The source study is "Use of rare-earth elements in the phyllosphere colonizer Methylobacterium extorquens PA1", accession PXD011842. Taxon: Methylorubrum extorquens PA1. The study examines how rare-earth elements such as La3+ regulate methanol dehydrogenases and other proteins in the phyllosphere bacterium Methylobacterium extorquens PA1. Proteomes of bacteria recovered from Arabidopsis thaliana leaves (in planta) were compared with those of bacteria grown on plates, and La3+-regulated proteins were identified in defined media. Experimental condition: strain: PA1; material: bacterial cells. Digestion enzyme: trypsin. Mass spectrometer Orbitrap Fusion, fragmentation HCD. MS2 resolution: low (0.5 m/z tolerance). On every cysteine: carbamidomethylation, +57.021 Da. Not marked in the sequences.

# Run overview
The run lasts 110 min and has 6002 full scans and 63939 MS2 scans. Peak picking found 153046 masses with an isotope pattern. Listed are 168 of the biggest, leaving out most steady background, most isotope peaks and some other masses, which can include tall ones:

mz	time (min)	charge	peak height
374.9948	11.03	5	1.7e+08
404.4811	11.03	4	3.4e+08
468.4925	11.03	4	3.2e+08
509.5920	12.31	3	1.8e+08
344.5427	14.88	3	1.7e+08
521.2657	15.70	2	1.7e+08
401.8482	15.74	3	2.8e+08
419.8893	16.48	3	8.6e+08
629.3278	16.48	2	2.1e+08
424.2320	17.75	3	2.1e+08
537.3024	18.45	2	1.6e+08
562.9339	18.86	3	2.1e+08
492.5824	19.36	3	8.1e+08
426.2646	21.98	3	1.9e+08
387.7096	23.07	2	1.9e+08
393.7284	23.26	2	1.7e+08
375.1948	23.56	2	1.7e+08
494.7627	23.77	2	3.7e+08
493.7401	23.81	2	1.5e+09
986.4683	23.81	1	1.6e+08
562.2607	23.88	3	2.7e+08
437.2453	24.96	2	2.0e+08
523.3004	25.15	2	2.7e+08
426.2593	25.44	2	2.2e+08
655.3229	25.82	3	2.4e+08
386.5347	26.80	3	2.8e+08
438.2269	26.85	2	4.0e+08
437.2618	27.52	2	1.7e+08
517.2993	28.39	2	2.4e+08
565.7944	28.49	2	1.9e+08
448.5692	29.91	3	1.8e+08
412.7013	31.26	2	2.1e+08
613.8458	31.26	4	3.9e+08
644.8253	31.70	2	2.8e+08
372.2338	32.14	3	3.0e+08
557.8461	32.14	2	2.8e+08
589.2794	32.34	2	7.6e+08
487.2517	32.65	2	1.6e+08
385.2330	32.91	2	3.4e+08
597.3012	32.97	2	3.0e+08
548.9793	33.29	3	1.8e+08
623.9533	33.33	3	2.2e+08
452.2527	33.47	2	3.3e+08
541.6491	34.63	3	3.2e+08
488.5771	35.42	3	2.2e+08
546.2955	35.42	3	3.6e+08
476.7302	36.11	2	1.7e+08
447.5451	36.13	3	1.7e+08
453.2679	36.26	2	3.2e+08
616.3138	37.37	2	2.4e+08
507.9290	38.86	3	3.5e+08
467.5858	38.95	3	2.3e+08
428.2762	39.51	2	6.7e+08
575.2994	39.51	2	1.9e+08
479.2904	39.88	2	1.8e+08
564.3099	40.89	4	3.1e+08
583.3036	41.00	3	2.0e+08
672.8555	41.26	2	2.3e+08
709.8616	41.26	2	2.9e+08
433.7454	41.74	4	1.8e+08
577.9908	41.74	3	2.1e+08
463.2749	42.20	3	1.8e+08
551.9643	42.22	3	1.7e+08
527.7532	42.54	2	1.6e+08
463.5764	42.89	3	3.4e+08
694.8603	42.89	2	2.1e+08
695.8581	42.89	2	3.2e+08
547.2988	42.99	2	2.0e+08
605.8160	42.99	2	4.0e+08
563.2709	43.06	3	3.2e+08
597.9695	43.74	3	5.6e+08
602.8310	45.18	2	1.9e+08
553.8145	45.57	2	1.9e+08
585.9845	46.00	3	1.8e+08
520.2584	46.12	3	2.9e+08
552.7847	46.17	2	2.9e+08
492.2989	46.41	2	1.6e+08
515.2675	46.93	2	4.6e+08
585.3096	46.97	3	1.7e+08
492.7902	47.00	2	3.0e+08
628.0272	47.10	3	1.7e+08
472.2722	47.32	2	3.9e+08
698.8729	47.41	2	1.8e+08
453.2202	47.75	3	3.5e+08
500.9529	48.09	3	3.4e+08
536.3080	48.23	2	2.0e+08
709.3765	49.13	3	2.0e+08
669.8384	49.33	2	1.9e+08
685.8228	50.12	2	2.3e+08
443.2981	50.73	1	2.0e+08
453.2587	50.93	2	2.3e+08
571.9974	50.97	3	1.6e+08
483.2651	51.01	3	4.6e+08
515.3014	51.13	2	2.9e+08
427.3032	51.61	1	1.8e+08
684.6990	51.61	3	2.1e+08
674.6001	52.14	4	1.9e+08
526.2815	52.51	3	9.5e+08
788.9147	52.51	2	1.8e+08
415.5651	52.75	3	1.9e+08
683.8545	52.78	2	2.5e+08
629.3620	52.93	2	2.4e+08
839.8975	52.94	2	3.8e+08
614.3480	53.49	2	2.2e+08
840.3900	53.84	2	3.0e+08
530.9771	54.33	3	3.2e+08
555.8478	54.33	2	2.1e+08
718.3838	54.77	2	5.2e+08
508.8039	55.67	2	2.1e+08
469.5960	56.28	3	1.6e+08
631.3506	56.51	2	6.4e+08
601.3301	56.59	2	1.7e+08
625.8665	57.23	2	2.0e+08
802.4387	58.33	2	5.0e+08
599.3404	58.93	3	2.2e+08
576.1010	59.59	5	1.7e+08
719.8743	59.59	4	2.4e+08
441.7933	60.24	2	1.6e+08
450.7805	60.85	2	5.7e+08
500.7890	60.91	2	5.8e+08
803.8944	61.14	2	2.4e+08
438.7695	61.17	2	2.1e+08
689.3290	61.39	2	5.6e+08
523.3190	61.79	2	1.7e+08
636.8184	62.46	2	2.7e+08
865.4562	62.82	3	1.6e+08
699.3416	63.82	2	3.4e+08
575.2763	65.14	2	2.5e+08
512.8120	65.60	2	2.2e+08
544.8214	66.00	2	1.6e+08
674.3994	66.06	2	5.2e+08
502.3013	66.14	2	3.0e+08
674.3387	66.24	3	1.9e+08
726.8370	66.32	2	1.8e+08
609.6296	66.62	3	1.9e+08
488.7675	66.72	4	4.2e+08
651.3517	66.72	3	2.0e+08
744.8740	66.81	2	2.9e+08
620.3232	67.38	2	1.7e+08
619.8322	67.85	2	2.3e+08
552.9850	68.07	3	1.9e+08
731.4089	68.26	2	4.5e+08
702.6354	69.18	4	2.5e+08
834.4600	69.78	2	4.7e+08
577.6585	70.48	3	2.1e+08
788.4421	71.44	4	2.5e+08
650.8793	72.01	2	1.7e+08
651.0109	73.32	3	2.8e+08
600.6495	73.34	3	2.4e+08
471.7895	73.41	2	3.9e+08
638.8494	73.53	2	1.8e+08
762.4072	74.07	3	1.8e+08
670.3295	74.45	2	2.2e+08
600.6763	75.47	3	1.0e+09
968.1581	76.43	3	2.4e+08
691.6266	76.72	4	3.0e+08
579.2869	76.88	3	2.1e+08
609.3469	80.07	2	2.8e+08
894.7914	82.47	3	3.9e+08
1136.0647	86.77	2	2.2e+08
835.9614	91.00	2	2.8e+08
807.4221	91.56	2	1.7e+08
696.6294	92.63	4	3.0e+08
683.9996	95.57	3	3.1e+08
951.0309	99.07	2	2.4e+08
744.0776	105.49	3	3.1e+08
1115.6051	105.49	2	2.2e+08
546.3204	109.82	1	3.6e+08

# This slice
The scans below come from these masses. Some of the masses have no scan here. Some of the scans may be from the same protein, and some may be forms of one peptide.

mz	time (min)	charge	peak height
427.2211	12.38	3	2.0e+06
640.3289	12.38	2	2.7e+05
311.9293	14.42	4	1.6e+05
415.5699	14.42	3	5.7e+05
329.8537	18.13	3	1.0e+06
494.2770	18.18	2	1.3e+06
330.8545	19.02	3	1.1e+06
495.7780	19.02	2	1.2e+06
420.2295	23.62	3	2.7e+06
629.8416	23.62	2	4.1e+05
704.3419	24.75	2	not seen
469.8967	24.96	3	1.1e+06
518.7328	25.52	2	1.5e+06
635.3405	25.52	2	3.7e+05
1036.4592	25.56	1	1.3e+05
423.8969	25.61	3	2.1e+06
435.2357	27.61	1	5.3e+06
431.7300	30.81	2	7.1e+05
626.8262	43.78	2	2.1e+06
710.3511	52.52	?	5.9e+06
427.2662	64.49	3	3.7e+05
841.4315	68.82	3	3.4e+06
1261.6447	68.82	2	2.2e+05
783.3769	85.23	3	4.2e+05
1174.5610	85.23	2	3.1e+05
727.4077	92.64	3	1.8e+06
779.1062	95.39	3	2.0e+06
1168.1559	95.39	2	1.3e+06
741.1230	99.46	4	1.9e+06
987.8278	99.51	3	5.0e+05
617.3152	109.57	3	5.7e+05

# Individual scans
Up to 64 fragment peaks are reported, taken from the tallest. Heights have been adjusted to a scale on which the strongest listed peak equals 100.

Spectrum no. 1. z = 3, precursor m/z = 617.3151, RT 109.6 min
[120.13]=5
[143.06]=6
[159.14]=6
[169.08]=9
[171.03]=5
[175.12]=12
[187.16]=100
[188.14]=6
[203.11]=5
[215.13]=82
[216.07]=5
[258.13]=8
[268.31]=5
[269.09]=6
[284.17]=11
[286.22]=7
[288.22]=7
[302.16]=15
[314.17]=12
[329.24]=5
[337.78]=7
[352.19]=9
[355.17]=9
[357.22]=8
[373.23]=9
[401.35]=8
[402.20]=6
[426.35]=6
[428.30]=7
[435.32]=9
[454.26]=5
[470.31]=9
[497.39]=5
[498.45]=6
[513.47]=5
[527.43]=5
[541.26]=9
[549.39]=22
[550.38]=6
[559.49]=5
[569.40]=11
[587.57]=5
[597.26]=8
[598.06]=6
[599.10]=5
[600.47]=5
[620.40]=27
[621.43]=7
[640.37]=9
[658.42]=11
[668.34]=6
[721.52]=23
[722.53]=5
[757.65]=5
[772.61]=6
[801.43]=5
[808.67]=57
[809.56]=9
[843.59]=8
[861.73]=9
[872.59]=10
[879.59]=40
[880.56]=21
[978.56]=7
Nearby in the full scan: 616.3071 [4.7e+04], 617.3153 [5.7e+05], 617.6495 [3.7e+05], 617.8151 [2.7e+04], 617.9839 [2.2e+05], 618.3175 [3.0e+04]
Interpretation: DVVDSVADAVASTANFLR
Posterior probability: 0.99
From: Lytic murein transglycosylase (BK022_13085, A0A1S1P5H7, Methylorubrum extorquens)
Interpreted peaks:
imm(F) 120.13
y1 175.12
a2 187.16
b2 215.13
a3 286.22
y2 288.22
b3 314.17
y3 435.32
y4 549.39
y4 iso1 550.38
b6-H2O 597.26
y5 620.40
y5 iso1 621.43
a7 658.42
y6 721.52
y6 iso1 722.53
b8 801.43
y7 808.67
y7 iso1 809.56
b9 872.59
y8 879.59
y8 iso1 880.56
y9 978.56

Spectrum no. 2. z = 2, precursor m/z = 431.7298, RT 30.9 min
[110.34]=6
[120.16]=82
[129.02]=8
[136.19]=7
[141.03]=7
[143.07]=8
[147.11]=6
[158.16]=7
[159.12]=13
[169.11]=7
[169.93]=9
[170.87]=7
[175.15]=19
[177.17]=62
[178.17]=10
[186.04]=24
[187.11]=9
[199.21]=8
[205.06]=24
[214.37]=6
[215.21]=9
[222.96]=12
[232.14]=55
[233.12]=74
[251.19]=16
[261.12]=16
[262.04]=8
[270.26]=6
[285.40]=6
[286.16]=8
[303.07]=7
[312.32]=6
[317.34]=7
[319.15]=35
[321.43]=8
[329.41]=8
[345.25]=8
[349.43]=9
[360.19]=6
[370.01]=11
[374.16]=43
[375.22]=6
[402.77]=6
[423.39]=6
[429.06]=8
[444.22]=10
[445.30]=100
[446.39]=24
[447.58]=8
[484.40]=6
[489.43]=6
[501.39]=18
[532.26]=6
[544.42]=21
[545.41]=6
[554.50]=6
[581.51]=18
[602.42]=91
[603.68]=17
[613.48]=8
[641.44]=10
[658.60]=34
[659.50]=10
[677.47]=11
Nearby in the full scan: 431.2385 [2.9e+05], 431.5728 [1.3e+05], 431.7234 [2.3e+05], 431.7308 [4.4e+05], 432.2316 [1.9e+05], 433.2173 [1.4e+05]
Interpretation: GFNVAAAGR
Posterior probability: 0.99
From: Lytic murein transglycosylase (BK022_13085, A0A1S1P5H7, Methylorubrum extorquens)
Interpreted peaks:
imm(F) 120.16
y1-NH3 158.16
y1 175.15
a2 177.17
b2 205.06
y2 232.14
y3-NH3 286.16
y3 303.07
b3 319.15
y4 374.16
y4 iso1 375.22
y5 445.30
y5 iso1 446.39
a6 532.26
y6 544.42
y6 iso1 545.41

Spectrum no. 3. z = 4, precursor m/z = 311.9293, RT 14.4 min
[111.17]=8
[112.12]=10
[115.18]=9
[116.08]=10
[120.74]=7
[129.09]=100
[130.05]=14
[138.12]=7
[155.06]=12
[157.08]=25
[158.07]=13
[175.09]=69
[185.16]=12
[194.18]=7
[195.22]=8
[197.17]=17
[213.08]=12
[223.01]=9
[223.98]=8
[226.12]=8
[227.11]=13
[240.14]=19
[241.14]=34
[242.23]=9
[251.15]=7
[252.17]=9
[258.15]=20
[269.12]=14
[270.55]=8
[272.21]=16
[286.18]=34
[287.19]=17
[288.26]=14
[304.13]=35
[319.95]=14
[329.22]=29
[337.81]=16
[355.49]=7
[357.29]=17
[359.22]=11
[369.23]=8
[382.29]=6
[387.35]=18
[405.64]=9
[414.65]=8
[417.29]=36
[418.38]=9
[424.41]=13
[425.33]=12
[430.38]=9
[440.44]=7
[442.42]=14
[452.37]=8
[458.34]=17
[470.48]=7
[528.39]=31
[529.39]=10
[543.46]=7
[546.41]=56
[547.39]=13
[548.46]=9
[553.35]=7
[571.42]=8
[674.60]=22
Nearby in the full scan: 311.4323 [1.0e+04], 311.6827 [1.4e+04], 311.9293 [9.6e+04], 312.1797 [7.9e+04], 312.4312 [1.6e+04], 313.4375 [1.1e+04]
Interpretation: TREAIKEIER
Posterior probability: 0.99
From: Lytic murein transglycosylase (BK022_13085, A0A1S1P5H7, Methylorubrum extorquens)
Interpreted peaks:
y1 175.09
b3^2 194.18
b2-H2O 240.14
b2-NH3 241.14
b2 258.15
b5^2 286.18
y2 304.13
y5^2 337.81
a3 359.22
b3-H2O 369.23
b3 387.35
y3 417.29
y3 iso1 418.38
b4-H2O 440.44
b4 458.34
y4 546.41
y4 iso1 547.39
b5-H2O 553.35
b5 571.42
y5 674.60

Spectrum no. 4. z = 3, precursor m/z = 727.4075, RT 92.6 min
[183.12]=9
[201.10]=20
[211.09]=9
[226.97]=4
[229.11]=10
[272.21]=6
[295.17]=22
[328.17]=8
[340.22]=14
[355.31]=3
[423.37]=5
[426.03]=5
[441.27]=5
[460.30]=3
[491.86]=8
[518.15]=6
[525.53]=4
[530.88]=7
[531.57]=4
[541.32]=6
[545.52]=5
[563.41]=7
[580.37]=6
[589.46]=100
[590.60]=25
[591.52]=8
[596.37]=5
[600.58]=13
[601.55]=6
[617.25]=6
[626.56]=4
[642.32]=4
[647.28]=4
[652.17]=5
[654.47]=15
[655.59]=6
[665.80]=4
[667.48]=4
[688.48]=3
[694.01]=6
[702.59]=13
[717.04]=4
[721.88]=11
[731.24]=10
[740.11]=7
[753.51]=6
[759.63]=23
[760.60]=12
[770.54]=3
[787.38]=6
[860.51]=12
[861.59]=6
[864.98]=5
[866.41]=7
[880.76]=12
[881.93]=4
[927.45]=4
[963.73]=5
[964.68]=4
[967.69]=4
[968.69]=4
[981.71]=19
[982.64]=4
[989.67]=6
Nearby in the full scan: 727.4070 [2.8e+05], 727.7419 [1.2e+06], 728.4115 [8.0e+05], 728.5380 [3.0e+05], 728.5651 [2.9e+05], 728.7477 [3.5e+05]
Interpretation: DLVGRLPETPLETGIPAFVR
Posterior probability: 0.99
From: NAD-dependent epimerase/dehydratase family protein (KEC54_16825, A0AAX3WAU5, Methylorubrum extorquens)
Interpreted peaks:
a2 201.10
b2-H2O or y3^2 211.09
b2 229.11
y5^2 295.17
b3 328.17
b5 541.32
y5 589.46
y5 iso1 590.60
y11^2 600.58
b6 654.47
b6 iso1 655.59
y6 702.59
prec-H2O^3 721.88
b14-H2O^2 731.24
b14^2 740.11
y7 759.63
y7 iso1 760.60
y8 860.51
y8 iso1 861.59
b17^2 or b8 880.76
b9 981.71
b9 iso1 982.64
y9 989.67

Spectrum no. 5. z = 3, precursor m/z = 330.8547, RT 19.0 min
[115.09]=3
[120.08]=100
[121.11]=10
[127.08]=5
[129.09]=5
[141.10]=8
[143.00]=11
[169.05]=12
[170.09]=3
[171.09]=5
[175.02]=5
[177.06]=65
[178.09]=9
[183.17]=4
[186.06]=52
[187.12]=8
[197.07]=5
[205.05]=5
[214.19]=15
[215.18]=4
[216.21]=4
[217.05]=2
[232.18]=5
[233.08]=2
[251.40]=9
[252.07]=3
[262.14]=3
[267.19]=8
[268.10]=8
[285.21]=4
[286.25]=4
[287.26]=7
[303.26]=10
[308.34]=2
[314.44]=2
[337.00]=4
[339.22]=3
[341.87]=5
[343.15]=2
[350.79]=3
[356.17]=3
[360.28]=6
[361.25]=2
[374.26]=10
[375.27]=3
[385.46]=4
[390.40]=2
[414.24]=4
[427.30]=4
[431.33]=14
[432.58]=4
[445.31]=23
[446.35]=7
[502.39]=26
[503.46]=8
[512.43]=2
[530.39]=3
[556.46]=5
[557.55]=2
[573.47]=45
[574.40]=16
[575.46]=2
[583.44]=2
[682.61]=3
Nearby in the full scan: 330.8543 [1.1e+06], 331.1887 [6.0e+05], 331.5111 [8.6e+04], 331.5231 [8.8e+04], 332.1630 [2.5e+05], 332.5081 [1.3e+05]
Relative to scan 2, the neutral mass is about 128.10 Da heavier. The peaks in common include that scan's b2. Moved by the same mass: scan 2's y1 to 303.26 (y2 here), y2 to 360.28 (y3 here), y3 to 431.33 (y4 here), y4 to 502.39 (y5 here), y5 to 573.47 (y6 here).
Interpretation: GFNVAAAGRK
Posterior probability: 0.99
From: Lytic murein transglycosylase (BK022_13085, A0A1S1P5H7, Methylorubrum extorquens)
Interpreted peaks:
imm(F) 120.08
a2 177.06
b2 205.05
y2-H2O 285.21
y2-NH3 286.25
y6^2 287.26
y2 303.26
y3 360.28
y4 431.33
y5 502.39
y5 iso1 503.46
y6 573.47
y6 iso1 574.40

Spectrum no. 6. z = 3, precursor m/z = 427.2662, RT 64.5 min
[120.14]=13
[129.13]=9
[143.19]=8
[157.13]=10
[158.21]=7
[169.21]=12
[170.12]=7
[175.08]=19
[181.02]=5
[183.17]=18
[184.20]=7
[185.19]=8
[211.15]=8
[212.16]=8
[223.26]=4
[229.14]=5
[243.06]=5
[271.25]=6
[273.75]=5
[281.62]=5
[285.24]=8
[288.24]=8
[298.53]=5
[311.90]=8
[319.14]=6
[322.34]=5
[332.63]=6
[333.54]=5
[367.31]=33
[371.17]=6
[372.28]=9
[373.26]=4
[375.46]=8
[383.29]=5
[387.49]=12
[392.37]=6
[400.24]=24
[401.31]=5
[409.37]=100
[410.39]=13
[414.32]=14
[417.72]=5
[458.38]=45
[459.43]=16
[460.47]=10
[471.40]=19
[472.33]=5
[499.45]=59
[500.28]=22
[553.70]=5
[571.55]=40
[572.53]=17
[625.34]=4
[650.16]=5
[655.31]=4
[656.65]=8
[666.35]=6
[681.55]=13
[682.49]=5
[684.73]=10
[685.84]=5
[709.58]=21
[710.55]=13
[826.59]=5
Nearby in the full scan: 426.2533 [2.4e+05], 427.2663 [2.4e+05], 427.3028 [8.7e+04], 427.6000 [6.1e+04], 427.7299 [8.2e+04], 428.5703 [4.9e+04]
Interpretation: RDGAVPLIAVLR
Posterior probability: 0.99
From: Cobyric acid synthase (cobQ, A0AAX3WIW2, Methylorubrum extorquens)
Interpreted peaks:
a1 129.13
y1 175.08
y2 288.24
a4 372.28
y3 387.49
b4 400.24
b4 iso1 401.31
y4 458.38
y4 iso1 459.43
a5 471.40
b5 499.45
b5 iso1 500.28
y5 571.55
y5 iso1 572.53
y6 684.73
y6 iso1 685.84
b7 709.58

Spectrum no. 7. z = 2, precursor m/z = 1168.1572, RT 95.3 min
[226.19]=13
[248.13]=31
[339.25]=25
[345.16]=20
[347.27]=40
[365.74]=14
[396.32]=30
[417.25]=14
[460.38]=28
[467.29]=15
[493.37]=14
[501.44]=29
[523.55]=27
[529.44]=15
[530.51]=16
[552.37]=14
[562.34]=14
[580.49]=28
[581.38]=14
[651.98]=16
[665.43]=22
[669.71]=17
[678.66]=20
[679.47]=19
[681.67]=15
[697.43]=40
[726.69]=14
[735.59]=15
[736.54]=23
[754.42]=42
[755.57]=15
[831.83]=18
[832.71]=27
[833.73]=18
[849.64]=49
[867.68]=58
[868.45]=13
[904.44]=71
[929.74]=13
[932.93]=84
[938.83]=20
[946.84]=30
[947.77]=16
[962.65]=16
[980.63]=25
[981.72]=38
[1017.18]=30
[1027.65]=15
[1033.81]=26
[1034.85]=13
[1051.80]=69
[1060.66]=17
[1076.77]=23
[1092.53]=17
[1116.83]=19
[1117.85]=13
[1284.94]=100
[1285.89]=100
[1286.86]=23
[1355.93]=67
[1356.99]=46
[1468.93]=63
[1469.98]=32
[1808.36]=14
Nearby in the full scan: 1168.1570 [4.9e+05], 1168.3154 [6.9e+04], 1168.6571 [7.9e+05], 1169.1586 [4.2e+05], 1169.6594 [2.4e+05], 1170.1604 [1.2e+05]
Interpretation: ALTGEGPAGIIAPAGINGPAFLVTK
Posterior probability: 0.99
From: Lytic murein transglycosylase (BK022_13085, A0A1S1P5H7, Methylorubrum extorquens)
Interpreted peaks:
y2 248.13
y3 347.27
y4 460.38
a6 501.44
b6 529.44
y14-H2O^2 or a8 669.71
y6 or y14^2 678.66
b8 697.43
b9-H2O 736.54
b9 754.42
b9 iso1 755.57
y8 832.71
y8 iso1 833.73
b10-H2O 849.64
b10 867.68
y19^2 904.44
y9-NH3 929.74
y20^2 932.93
y9 946.84
y9 iso1 947.77
b11-H2O 962.65
b11 980.63
b12-H2O 1033.81
b12-H2O iso1 1034.85
b12 1051.80
y11 1116.83
y11 iso1 1117.85
y13 1284.94
y13 iso1 1285.89
y14 1355.93
y14 iso1 1356.99
y15 1468.93
y15 iso1 1469.98

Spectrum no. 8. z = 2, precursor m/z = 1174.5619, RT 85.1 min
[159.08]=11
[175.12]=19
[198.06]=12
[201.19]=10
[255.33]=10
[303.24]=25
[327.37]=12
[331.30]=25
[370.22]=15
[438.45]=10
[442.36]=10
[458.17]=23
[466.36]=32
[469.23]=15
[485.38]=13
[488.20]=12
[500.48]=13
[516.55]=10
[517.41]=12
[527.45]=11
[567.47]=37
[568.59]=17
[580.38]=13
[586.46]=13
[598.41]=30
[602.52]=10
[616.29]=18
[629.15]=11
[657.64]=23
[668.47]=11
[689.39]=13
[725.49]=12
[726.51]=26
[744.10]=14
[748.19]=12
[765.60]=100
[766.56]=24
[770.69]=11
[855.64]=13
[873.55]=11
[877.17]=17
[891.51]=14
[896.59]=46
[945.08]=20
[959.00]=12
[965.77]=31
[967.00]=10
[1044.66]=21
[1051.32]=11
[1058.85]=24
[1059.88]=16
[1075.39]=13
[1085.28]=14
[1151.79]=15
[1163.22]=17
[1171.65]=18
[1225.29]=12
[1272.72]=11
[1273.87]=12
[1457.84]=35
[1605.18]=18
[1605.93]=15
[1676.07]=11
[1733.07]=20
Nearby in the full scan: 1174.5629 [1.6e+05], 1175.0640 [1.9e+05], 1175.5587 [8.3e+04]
Interpretation: LTGSWAGAFGQTQFMPTTYQR
Posterior probability: 0.99
From: Lytic murein transglycosylase (BK022_13085, A0A1S1P5H7, Methylorubrum extorquens)
Interpreted peaks:
imm(W) 159.08
y1 175.12
y2 303.24
a4 331.30
y3 466.36
a5 517.41
b5-H2O 527.45
y4 567.47
y4 iso1 568.59
b6-H2O 598.41
b6 616.29
y5 668.47
b8-H2O 726.51
y6 765.60
y6 iso1 766.56
b9-H2O 873.55
b9 891.51
y7 896.59
y9 1171.65
y10 1272.72
y12 1457.84
y14 1676.07
y15 1733.07

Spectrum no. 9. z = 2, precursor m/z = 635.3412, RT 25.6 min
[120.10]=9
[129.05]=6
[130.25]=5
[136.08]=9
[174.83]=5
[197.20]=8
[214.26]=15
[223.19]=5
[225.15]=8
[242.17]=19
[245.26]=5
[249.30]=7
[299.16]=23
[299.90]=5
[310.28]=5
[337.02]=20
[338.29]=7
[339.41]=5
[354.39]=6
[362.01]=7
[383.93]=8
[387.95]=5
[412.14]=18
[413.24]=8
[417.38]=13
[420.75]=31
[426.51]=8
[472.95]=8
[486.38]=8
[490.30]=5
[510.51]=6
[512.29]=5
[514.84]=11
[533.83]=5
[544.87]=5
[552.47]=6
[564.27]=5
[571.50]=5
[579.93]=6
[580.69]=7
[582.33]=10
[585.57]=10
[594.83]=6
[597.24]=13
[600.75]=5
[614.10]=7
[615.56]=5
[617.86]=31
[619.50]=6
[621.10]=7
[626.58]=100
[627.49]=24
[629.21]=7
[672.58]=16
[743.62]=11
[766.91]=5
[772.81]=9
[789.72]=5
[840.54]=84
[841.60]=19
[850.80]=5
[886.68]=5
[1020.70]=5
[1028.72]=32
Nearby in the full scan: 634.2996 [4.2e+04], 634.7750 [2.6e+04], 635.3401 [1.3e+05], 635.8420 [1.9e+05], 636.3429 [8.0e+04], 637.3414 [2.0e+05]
Interpretation: QLGMPATGRPGGK
Posterior probability: 0.99
From: Lytic murein transglycosylase (BK022_13085, A0A1S1P5H7, Methylorubrum extorquens)
Interpreted peaks:
a2 214.26
b2-NH3 225.15
b2 242.17
b3 299.16
y7^2 337.02
b4-H2O or y9-H2O^2 412.14
y9^2 420.75
y10^2 486.38
b5-NH3 510.51
y11^2 514.84
prec-H2O^2 626.58
y7 672.58
y8 743.62
y9 840.54
y9 iso1 841.60
y11 1028.72

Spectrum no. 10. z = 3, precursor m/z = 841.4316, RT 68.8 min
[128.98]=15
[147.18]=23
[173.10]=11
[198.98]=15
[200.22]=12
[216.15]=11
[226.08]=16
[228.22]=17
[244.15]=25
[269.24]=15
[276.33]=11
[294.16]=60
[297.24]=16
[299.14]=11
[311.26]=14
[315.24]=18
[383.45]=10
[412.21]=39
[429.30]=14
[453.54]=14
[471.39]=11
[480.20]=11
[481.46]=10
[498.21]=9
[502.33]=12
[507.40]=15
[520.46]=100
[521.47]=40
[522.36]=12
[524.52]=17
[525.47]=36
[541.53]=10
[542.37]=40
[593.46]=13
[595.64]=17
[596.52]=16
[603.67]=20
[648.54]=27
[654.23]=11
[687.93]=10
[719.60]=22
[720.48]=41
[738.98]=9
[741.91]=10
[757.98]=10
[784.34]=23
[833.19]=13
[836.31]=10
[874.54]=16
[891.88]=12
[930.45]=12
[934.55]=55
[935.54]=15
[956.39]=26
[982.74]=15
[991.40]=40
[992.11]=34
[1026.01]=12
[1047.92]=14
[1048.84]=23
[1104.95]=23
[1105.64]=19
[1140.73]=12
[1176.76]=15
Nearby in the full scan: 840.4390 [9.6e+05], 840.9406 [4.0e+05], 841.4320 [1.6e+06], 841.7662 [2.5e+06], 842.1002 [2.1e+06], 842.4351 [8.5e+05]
Interpretation: AATANIAYDDKVIELSQAQPEFK
Posterior probability: 0.99
From: Lytic murein transglycosylase (BK022_13085, A0A1S1P5H7, Methylorubrum extorquens)
Interpreted peaks:
y1 147.18
a3 216.15
b3 244.15
y2 294.16
b4-H2O 297.24
b4 315.24
b5-NH3 412.21
b5 429.30
y4-H2O 502.33
y4 520.46
y4 iso1 521.47
y9^2 524.52
b6 542.37
y5 648.54
y8 934.55
y8 iso1 935.54
y17^2 991.40
y18^2 1047.92
y19^2 1104.95
y10 1176.76

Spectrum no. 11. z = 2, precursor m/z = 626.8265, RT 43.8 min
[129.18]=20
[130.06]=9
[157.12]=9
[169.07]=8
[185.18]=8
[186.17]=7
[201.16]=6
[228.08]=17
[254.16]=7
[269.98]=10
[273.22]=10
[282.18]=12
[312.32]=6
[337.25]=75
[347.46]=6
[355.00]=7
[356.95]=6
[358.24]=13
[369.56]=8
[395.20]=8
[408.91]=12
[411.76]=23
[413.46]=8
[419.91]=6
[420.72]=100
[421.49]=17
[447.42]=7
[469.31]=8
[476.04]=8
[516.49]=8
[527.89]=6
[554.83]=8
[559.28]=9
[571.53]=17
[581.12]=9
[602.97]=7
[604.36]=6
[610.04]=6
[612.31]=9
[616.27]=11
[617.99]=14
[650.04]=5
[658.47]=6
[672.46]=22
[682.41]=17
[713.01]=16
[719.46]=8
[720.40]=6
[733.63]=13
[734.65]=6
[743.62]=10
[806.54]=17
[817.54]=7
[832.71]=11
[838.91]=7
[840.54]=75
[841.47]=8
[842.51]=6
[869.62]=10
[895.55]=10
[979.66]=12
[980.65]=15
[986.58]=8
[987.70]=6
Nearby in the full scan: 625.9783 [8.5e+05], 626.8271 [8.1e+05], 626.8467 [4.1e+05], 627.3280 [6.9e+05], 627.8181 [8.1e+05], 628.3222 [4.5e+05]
Relative to scan 9, the neutral mass is about 17.03 Da lighter. Shared peaks include that scan's y7, y8, y9 and y9^2. Shifted by that mass: scan 9's b3 to 282.18.
Interpretation: [-17.0265]-QLGMPATGRPGGK
Posterior probability: 0.98
From: Lytic murein transglycosylase (BK022_13085, A0A1S1P5H7, Methylorubrum extorquens)
Interpreted peaks:
y1-H2O 129.18
a3 254.16
b3 282.18
y4 358.24
b4-H2O 395.20
y9^2 420.72
y6 or y12^2 571.53
prec-H2O^2 617.99
y7 672.46
b7 682.41
y8 743.62
y9 840.54
y9 iso1 841.47
b9 895.55

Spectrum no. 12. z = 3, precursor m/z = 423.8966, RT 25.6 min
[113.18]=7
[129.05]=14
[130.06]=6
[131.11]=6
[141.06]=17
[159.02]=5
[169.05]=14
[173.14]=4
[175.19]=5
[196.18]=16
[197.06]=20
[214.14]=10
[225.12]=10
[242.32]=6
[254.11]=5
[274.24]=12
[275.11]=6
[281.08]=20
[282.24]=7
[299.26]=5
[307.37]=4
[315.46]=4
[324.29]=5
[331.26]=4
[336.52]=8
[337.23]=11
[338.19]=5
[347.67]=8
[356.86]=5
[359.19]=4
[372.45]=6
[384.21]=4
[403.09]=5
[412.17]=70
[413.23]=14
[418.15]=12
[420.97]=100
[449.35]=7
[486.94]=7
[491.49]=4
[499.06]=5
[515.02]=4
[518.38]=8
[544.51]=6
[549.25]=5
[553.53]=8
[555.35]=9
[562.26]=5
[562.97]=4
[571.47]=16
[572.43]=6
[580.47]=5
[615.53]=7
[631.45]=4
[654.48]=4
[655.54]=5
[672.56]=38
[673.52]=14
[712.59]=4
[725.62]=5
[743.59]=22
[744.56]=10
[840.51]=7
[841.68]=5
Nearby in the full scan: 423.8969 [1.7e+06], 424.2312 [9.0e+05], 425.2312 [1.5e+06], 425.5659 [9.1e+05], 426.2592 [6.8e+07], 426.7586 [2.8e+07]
The same neutral mass as scan 9, at another charge and at about the same time. The peaks in common include scan 9's b2, b3, y7, y8, y9, y9^2 and y11^2.
Interpretation: QLGMPATGRPGGK
Posterior probability: 0.99
From: Lytic murein transglycosylase (BK022_13085, A0A1S1P5H7, Methylorubrum extorquens)
Interpreted peaks:
a2 214.14
y7^3 or b2-NH3 225.12
b2 242.32
b3 299.26
y8^2 372.45
y9-H2O^2 or b4-H2O 412.17
prec-H2O^3 418.15
y9^2 420.97
y11^2 515.02
b12-H2O^2 553.53
y6 or y12^2 571.47
y7 672.56
y7 iso1 673.52
y8 743.59
y8 iso1 744.56
y9 840.51
y9 iso1 841.68

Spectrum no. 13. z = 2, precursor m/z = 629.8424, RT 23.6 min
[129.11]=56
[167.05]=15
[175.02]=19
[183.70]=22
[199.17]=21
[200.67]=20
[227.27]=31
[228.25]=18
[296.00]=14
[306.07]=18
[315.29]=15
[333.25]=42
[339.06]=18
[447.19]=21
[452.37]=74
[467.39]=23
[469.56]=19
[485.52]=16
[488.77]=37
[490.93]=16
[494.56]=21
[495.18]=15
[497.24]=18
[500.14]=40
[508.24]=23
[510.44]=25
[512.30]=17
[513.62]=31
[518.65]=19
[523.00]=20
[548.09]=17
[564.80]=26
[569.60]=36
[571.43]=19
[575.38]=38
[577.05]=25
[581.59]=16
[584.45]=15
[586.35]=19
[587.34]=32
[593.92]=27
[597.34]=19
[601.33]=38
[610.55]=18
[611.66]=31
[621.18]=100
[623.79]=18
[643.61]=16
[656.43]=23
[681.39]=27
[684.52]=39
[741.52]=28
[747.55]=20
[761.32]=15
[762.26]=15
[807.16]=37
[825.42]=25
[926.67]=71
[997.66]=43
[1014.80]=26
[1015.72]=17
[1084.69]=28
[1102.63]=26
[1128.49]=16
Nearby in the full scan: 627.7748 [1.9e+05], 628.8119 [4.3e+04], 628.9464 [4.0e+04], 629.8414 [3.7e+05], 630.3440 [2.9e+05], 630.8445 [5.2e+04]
Interpretation: IIERGDIEASR
Posterior probability: 0.99
From: Lytic murein transglycosylase (BK022_13085, A0A1S1P5H7, Methylorubrum extorquens)
Interpreted peaks:
b2 227.27
y3-H2O 315.29
y3 333.25
y8^2 452.37
b4 512.30
b5 569.60
y5 575.38
prec-H2O^2 621.18
b6 684.52
y7 747.55
b8 926.67
b9 997.66
b10 1084.69

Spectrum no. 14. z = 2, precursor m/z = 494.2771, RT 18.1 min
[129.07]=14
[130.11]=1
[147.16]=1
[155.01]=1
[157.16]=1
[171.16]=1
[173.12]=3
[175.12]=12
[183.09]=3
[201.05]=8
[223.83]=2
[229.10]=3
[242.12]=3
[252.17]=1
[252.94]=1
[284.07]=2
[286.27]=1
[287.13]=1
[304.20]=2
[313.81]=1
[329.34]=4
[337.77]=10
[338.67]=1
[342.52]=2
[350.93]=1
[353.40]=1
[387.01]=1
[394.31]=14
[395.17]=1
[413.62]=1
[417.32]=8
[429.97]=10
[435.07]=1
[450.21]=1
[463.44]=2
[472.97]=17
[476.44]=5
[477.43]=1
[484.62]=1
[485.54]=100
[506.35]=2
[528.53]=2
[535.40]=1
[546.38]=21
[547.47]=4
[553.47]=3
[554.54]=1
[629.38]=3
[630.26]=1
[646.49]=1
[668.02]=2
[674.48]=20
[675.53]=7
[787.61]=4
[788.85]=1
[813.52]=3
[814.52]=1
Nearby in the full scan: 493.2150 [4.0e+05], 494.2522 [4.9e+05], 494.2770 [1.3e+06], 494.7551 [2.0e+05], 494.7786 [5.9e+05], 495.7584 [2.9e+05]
Relative to scan 3, this peptide measures about 257.15 Da lighter. The peaks in common include scan 3's y1, y3, y4, y5 and y5^2. Moved by the same mass: scan 3's b4 to 201.05 (b2 here).
Interpretation: EAIKEIER
Posterior probability: 0.99
From: Lytic murein transglycosylase (BK022_13085, A0A1S1P5H7, Methylorubrum extorquens)
Interpreted peaks:
a2 173.12
y1 175.12
b2-H2O 183.09
b2 201.05
y5^2 337.77
y6^2 394.31
y3 417.32
y7^2 429.97
prec-H2O^2 485.54
y4 546.38
y4 iso1 547.47
b5-H2O 553.47
b5-H2O iso1 554.54
y5 674.48
y5 iso1 675.53
y6 787.61
b7 813.52
b7 iso1 814.52

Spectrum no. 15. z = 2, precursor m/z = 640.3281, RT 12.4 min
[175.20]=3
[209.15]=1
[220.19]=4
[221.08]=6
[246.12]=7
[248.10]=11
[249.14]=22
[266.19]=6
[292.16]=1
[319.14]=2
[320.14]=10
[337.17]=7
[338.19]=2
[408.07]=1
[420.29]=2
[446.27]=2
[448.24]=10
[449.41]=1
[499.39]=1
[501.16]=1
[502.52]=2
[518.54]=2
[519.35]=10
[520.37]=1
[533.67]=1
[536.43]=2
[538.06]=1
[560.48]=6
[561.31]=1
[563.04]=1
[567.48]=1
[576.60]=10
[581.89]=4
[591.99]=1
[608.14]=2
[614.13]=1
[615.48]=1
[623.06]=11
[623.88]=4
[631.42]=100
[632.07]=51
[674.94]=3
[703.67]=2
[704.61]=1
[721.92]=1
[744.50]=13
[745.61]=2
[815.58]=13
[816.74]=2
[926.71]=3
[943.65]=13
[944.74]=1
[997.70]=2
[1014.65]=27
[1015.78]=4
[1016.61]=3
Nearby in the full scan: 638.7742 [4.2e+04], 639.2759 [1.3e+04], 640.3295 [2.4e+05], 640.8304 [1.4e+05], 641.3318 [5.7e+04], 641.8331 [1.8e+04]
Interpretation: QHAQALANAEAR
Posterior probability: 0.99
From: Lytic murein transglycosylase (BK022_13085, A0A1S1P5H7, Methylorubrum extorquens)
Interpreted peaks:
y1 175.20
y2 246.12
b2-H2O 248.10
b2-NH3 249.14
b2 266.19
b3-H2O 319.14
b3-NH3 320.14
b3 337.17
b4-NH3 448.24
b4-NH3 iso1 449.41
b5-H2O 518.54
b5-NH3 519.35
b5-NH3 iso1 520.37
b5 536.43
y5 560.48
y5 iso1 561.31
y11^2 576.60
y7 744.50
y7 iso1 745.61
y8 815.58
y8 iso1 816.74
y9-NH3 926.71
y9 943.65
y9 iso1 944.74
y10-NH3 997.70
y10 1014.65
y10 iso1 1015.78

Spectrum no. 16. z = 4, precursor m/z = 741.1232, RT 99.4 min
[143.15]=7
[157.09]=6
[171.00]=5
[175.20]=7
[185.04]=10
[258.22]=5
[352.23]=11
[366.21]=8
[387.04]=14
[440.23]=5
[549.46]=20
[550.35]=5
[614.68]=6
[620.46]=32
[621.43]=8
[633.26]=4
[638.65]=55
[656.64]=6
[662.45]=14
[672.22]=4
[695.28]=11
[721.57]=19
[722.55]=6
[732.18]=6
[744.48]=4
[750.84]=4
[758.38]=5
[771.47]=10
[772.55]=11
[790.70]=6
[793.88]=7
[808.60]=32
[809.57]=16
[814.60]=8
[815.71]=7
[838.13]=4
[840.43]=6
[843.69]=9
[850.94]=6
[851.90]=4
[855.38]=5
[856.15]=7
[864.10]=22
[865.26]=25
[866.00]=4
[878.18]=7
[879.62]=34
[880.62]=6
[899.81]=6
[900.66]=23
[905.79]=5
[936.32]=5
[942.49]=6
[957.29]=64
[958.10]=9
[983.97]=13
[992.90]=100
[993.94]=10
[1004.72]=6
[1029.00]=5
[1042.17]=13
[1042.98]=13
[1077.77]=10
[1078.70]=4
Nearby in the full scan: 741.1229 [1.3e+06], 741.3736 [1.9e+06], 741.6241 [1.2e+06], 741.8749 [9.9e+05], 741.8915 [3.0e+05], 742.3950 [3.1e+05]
Against scan 1, the neutral mass is about 1111.54 Da heavier. Shared peaks include that scan's y1, y4, y5, y6, y7 and y8.
Interpretation: LAVDGDGDGRRDVVDSVADAVASTANFLR
Posterior probability: 0.99
From: Lytic murein transglycosylase (BK022_13085, A0A1S1P5H7, Methylorubrum extorquens)
Interpreted peaks:
y1 175.20
y4 549.46
y4 iso1 550.35
y5 620.46
y5 iso1 621.43
b19^3 638.65
b20^3 662.45
b21^3 695.28
y6 721.57
y6 iso1 722.55
y7 808.60
y7 iso1 809.57
b16^2 814.60
b17^2 864.10
y8 879.62
y8 iso1 880.62
b18^2 899.81
b19^2 957.29
b20^2 992.90
b21^2 1042.17
b22^2 1077.77

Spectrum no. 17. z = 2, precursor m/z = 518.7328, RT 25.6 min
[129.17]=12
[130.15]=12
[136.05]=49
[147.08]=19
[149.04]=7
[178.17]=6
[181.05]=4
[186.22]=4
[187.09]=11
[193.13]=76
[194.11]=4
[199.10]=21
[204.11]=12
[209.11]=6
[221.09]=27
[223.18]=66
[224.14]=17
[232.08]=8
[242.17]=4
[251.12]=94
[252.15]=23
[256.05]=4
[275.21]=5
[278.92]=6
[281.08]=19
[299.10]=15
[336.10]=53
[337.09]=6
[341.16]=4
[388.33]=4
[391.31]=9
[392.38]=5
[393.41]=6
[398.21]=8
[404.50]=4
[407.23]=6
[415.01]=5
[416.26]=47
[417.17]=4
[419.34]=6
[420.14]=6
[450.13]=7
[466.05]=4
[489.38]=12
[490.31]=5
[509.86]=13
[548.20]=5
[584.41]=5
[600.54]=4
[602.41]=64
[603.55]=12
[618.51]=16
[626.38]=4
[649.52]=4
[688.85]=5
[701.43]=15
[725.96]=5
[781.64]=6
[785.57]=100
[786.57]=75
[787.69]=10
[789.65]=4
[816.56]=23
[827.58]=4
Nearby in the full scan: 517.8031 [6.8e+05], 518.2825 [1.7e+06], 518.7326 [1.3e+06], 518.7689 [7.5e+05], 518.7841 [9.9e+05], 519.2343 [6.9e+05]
Interpretation: GYDVGEPDGK
Posterior probability: 0.99
From: Lytic murein transglycosylase (BK022_13085, A0A1S1P5H7, Methylorubrum extorquens)
Interpreted peaks:
y1-H2O 129.17
y1-NH3 130.15
imm(Y) 136.05
y1 147.08
y2-H2O 186.22
y2-NH3 187.09
a2 193.13
y2 204.11
b2 221.09
b3 336.10
y4-H2O 398.21
a4 407.23
y4 416.26
prec-H2O^2 509.86
y6 602.41
y6 iso1 603.55
y7 701.43

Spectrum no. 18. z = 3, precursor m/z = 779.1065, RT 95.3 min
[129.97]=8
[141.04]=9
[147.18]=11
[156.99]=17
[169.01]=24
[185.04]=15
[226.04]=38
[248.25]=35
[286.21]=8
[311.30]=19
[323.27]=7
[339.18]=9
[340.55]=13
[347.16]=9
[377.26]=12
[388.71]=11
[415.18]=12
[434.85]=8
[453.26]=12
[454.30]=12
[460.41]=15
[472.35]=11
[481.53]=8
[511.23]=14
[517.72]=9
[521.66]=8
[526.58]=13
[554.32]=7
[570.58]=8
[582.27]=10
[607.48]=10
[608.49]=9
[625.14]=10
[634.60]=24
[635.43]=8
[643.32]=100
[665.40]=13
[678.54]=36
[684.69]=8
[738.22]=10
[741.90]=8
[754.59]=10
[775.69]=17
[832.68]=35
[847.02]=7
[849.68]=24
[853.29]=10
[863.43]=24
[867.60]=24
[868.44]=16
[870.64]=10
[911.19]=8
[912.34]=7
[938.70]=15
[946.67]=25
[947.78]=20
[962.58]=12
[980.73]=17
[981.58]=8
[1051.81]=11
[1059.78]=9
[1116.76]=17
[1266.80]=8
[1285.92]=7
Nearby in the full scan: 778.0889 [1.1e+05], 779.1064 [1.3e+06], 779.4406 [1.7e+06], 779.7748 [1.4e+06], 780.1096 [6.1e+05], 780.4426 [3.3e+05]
The same neutral mass as scan 7, at another charge and at about the same time. Recurring here: scan 7's b10, b11, b12, y2, y4, y8, y9 and y11.
Interpretation: ALTGEGPAGIIAPAGINGPAFLVTK
Posterior probability: 0.99
From: Lytic murein transglycosylase (BK022_13085, A0A1S1P5H7, Methylorubrum extorquens)
Interpreted peaks:
y1 147.18
y2 248.25
b3 286.21
y4 460.41
b5 472.35
b12^2 526.58
y5 607.48
y13^2 643.32
y6 678.54
b9 754.59
y7 775.69
y8 832.68
b10 867.60
b10 iso1 868.44
b21^2 938.70
y9 946.67
b11-H2O 962.58
b11 980.73
b11 iso1 981.58
b12 1051.81
y10 1059.78
y11 1116.76
y13-H2O 1266.80

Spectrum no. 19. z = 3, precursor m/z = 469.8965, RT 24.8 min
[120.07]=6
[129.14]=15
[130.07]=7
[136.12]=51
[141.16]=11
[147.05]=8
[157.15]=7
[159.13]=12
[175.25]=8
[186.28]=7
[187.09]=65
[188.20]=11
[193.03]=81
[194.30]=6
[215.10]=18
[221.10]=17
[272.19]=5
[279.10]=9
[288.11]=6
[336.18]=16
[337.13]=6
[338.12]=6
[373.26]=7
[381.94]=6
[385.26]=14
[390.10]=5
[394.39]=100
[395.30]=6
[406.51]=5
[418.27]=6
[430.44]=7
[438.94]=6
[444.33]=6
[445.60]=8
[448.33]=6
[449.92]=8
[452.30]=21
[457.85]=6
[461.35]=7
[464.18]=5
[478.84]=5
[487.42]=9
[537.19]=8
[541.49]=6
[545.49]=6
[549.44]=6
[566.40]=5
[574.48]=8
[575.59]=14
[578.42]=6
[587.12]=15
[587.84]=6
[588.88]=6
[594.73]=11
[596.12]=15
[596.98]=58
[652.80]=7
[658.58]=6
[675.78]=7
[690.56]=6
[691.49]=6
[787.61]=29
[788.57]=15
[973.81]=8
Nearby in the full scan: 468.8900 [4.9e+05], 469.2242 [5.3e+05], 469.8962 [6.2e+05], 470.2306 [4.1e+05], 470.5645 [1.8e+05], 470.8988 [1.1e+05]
Relative to scan 17, this peptide measures about 371.22 Da heavier. Recurring here: scan 17's b2 and b3. Shifted by that mass: that scan's y2 to 575.59 (y6 here), y4 to 787.61 (y8 here).
Interpretation: GYDVGEPDGKVGSK
Posterior probability: 0.99
From: Lytic murein transglycosylase (BK022_13085, A0A1S1P5H7, Methylorubrum extorquens)
Interpreted peaks:
y1-H2O 129.14
imm(Y) 136.12
a2 193.03
b2 221.10
b3 336.18
y4-NH3 373.26
y8-H2O^2 385.26
y8^2 394.39
y10^2 487.42
y11^2 537.19
y6 575.59
b12^2 587.84
y12^2 594.73
y7 690.56
y8 787.61
y8 iso1 788.57

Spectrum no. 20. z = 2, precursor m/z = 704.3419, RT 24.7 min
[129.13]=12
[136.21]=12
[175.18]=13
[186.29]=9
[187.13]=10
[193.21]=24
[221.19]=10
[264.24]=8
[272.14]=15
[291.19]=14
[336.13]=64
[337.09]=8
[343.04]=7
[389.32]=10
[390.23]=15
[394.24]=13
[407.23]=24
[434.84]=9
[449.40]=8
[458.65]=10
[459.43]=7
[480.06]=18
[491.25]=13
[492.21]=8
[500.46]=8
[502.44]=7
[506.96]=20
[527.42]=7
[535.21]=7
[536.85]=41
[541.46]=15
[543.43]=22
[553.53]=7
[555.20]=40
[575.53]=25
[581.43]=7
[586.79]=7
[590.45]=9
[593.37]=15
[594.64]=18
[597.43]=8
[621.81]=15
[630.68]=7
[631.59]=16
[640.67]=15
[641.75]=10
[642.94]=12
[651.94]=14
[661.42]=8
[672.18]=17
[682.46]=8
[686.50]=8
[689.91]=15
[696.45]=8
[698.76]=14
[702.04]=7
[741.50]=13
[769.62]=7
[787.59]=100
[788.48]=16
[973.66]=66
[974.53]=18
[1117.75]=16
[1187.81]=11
Same neutral mass as scan 19, in a different charge state and at about the same time. Shared peaks include that scan's b2, b3, y6, y8, y11^2 and y12^2.
Interpretation: GYDVGEPDGKVGSK
Posterior probability: 0.99
From: Lytic murein transglycosylase (BK022_13085, A0A1S1P5H7, Methylorubrum extorquens)
Interpreted peaks:
y1-H2O 129.13
imm(Y) 136.21
a2 193.21
b2 221.19
y3 291.19
b3 336.13
y4 390.23
a4 407.23
y5-H2O 500.46
y11^2 536.85
y6 575.53
a6 593.37
y12^2 594.64
b13^2 631.59
y8-H2O 769.62
y8 787.59
y8 iso1 788.48
y10 973.66
y10 iso1 974.53
b11 1117.75
y12 1187.81

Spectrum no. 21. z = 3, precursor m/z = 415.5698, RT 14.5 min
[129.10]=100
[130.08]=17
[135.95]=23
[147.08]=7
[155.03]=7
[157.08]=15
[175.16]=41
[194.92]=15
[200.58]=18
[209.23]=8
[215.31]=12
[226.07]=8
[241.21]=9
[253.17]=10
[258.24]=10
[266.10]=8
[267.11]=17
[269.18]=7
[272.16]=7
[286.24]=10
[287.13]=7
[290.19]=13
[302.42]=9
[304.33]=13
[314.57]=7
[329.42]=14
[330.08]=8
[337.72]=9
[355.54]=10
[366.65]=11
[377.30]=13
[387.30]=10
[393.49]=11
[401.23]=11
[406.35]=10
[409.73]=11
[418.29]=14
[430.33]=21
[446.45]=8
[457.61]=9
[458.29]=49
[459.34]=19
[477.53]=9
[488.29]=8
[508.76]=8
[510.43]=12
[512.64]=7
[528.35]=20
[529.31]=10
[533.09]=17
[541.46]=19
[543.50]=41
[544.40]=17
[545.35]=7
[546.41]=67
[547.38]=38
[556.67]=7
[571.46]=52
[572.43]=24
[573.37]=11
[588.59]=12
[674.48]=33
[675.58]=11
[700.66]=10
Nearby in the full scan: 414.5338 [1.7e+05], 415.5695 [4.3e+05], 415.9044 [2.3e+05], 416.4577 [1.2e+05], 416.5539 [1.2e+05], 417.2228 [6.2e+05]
The same neutral mass as scan 3, in a different charge state and at about the same time. The peaks in common include that scan's b3, b4, b5, y1, y2, y4, y5 and y5^2.
Interpretation: TREAIKEIER
Posterior probability: 0.99
From: Lytic murein transglycosylase (BK022_13085, A0A1S1P5H7, Methylorubrum extorquens)
Interpreted peaks:
y1 175.16
y3^2 209.23
b2-NH3 241.21
b2 258.24
b5^2 or y2-H2O 286.24
y2 304.33
y8^3 330.08
y5^2 337.72
b3 387.30
b4 458.29
b4 iso1 459.34
y4-H2O 528.35
y4 546.41
b5 571.46
y5 674.48
y5 iso1 675.58

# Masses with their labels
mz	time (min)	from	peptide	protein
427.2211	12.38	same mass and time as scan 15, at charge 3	QHAQALANAEAR	Lytic murein transglycosylase (A0A1S1P5H7)
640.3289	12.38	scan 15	QHAQALANAEAR	Lytic murein transglycosylase (A0A1S1P5H7)
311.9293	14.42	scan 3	TREAIKEIER	Lytic murein transglycosylase (A0A1S1P5H7)
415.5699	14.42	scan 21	TREAIKEIER	Lytic murein transglycosylase (A0A1S1P5H7)
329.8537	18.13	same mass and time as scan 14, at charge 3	EAIKEIER	Lytic murein transglycosylase (A0A1S1P5H7)
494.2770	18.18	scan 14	EAIKEIER	Lytic murein transglycosylase (A0A1S1P5H7)
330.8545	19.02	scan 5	GFNVAAAGRK	Lytic murein transglycosylase (A0A1S1P5H7)
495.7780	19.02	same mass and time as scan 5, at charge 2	GFNVAAAGRK	Lytic murein transglycosylase (A0A1S1P5H7)
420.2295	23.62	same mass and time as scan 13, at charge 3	IIERGDIEASR	Lytic murein transglycosylase (A0A1S1P5H7)
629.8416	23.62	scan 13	IIERGDIEASR	Lytic murein transglycosylase (A0A1S1P5H7)
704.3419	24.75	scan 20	GYDVGEPDGKVGSK	Lytic murein transglycosylase (A0A1S1P5H7)
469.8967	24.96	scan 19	GYDVGEPDGKVGSK	Lytic murein transglycosylase (A0A1S1P5H7)
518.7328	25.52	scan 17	GYDVGEPDGK	Lytic murein transglycosylase (A0A1S1P5H7)
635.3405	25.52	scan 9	QLGMPATGRPGGK	Lytic murein transglycosylase (A0A1S1P5H7)
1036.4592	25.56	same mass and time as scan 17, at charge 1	GYDVGEPDGK	Lytic murein transglycosylase (A0A1S1P5H7)
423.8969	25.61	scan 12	QLGMPATGRPGGK	Lytic murein transglycosylase (A0A1S1P5H7)
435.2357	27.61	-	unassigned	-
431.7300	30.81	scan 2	GFNVAAAGR	Lytic murein transglycosylase (A0A1S1P5H7)
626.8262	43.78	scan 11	[-17.0265]-QLGMPATGRPGGK	Lytic murein transglycosylase (A0A1S1P5H7)
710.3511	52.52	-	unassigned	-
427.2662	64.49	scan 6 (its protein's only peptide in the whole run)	RDGAVPLIAVLR	cobQ (rests on one peptide)
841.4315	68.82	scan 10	AATANIAYDDKVIELSQAQPEFK	Lytic murein transglycosylase (A0A1S1P5H7)
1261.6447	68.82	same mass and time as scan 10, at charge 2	AATANIAYDDKVIELSQAQPEFK	Lytic murein transglycosylase (A0A1S1P5H7)
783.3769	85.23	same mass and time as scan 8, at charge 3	LTGSWAGAFGQTQFMPTTYQR	Lytic murein transglycosylase (A0A1S1P5H7)
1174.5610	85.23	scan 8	LTGSWAGAFGQTQFMPTTYQR	Lytic murein transglycosylase (A0A1S1P5H7)
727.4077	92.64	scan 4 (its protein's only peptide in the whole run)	DLVGRLPETPLETGIPAFVR	NAD-dependent epimerase/dehydratase family protein (A0AAX3WAU5) (rests on one peptide)
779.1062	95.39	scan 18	ALTGEGPAGIIAPAGINGPAFLVTK	Lytic murein transglycosylase (A0A1S1P5H7)
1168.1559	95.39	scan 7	ALTGEGPAGIIAPAGINGPAFLVTK	Lytic murein transglycosylase (A0A1S1P5H7)
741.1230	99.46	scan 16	LAVDGDGDGRRDVVDSVADAVASTANFLR	Lytic murein transglycosylase (A0A1S1P5H7)
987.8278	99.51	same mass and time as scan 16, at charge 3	LAVDGDGDGRRDVVDSVADAVASTANFLR	Lytic murein transglycosylase (A0A1S1P5H7)
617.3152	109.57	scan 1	DVVDSVADAVASTANFLR	Lytic murein transglycosylase (A0A1S1P5H7)

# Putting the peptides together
- Scans 1, 2, 3, 5, 7, 8, 9, 10, 11, 12, 13, 14, 15, 16, 17, 18, 19, 20 and 21: 14 peptides of Lytic murein transglycosylase (BK022_13085, A0A1S1P5H7, Methylorubrum extorquens). These scans cover residues 51-73, 98-109, 164-224, 243-252, 272-296 and 354-390 of its 398 residues.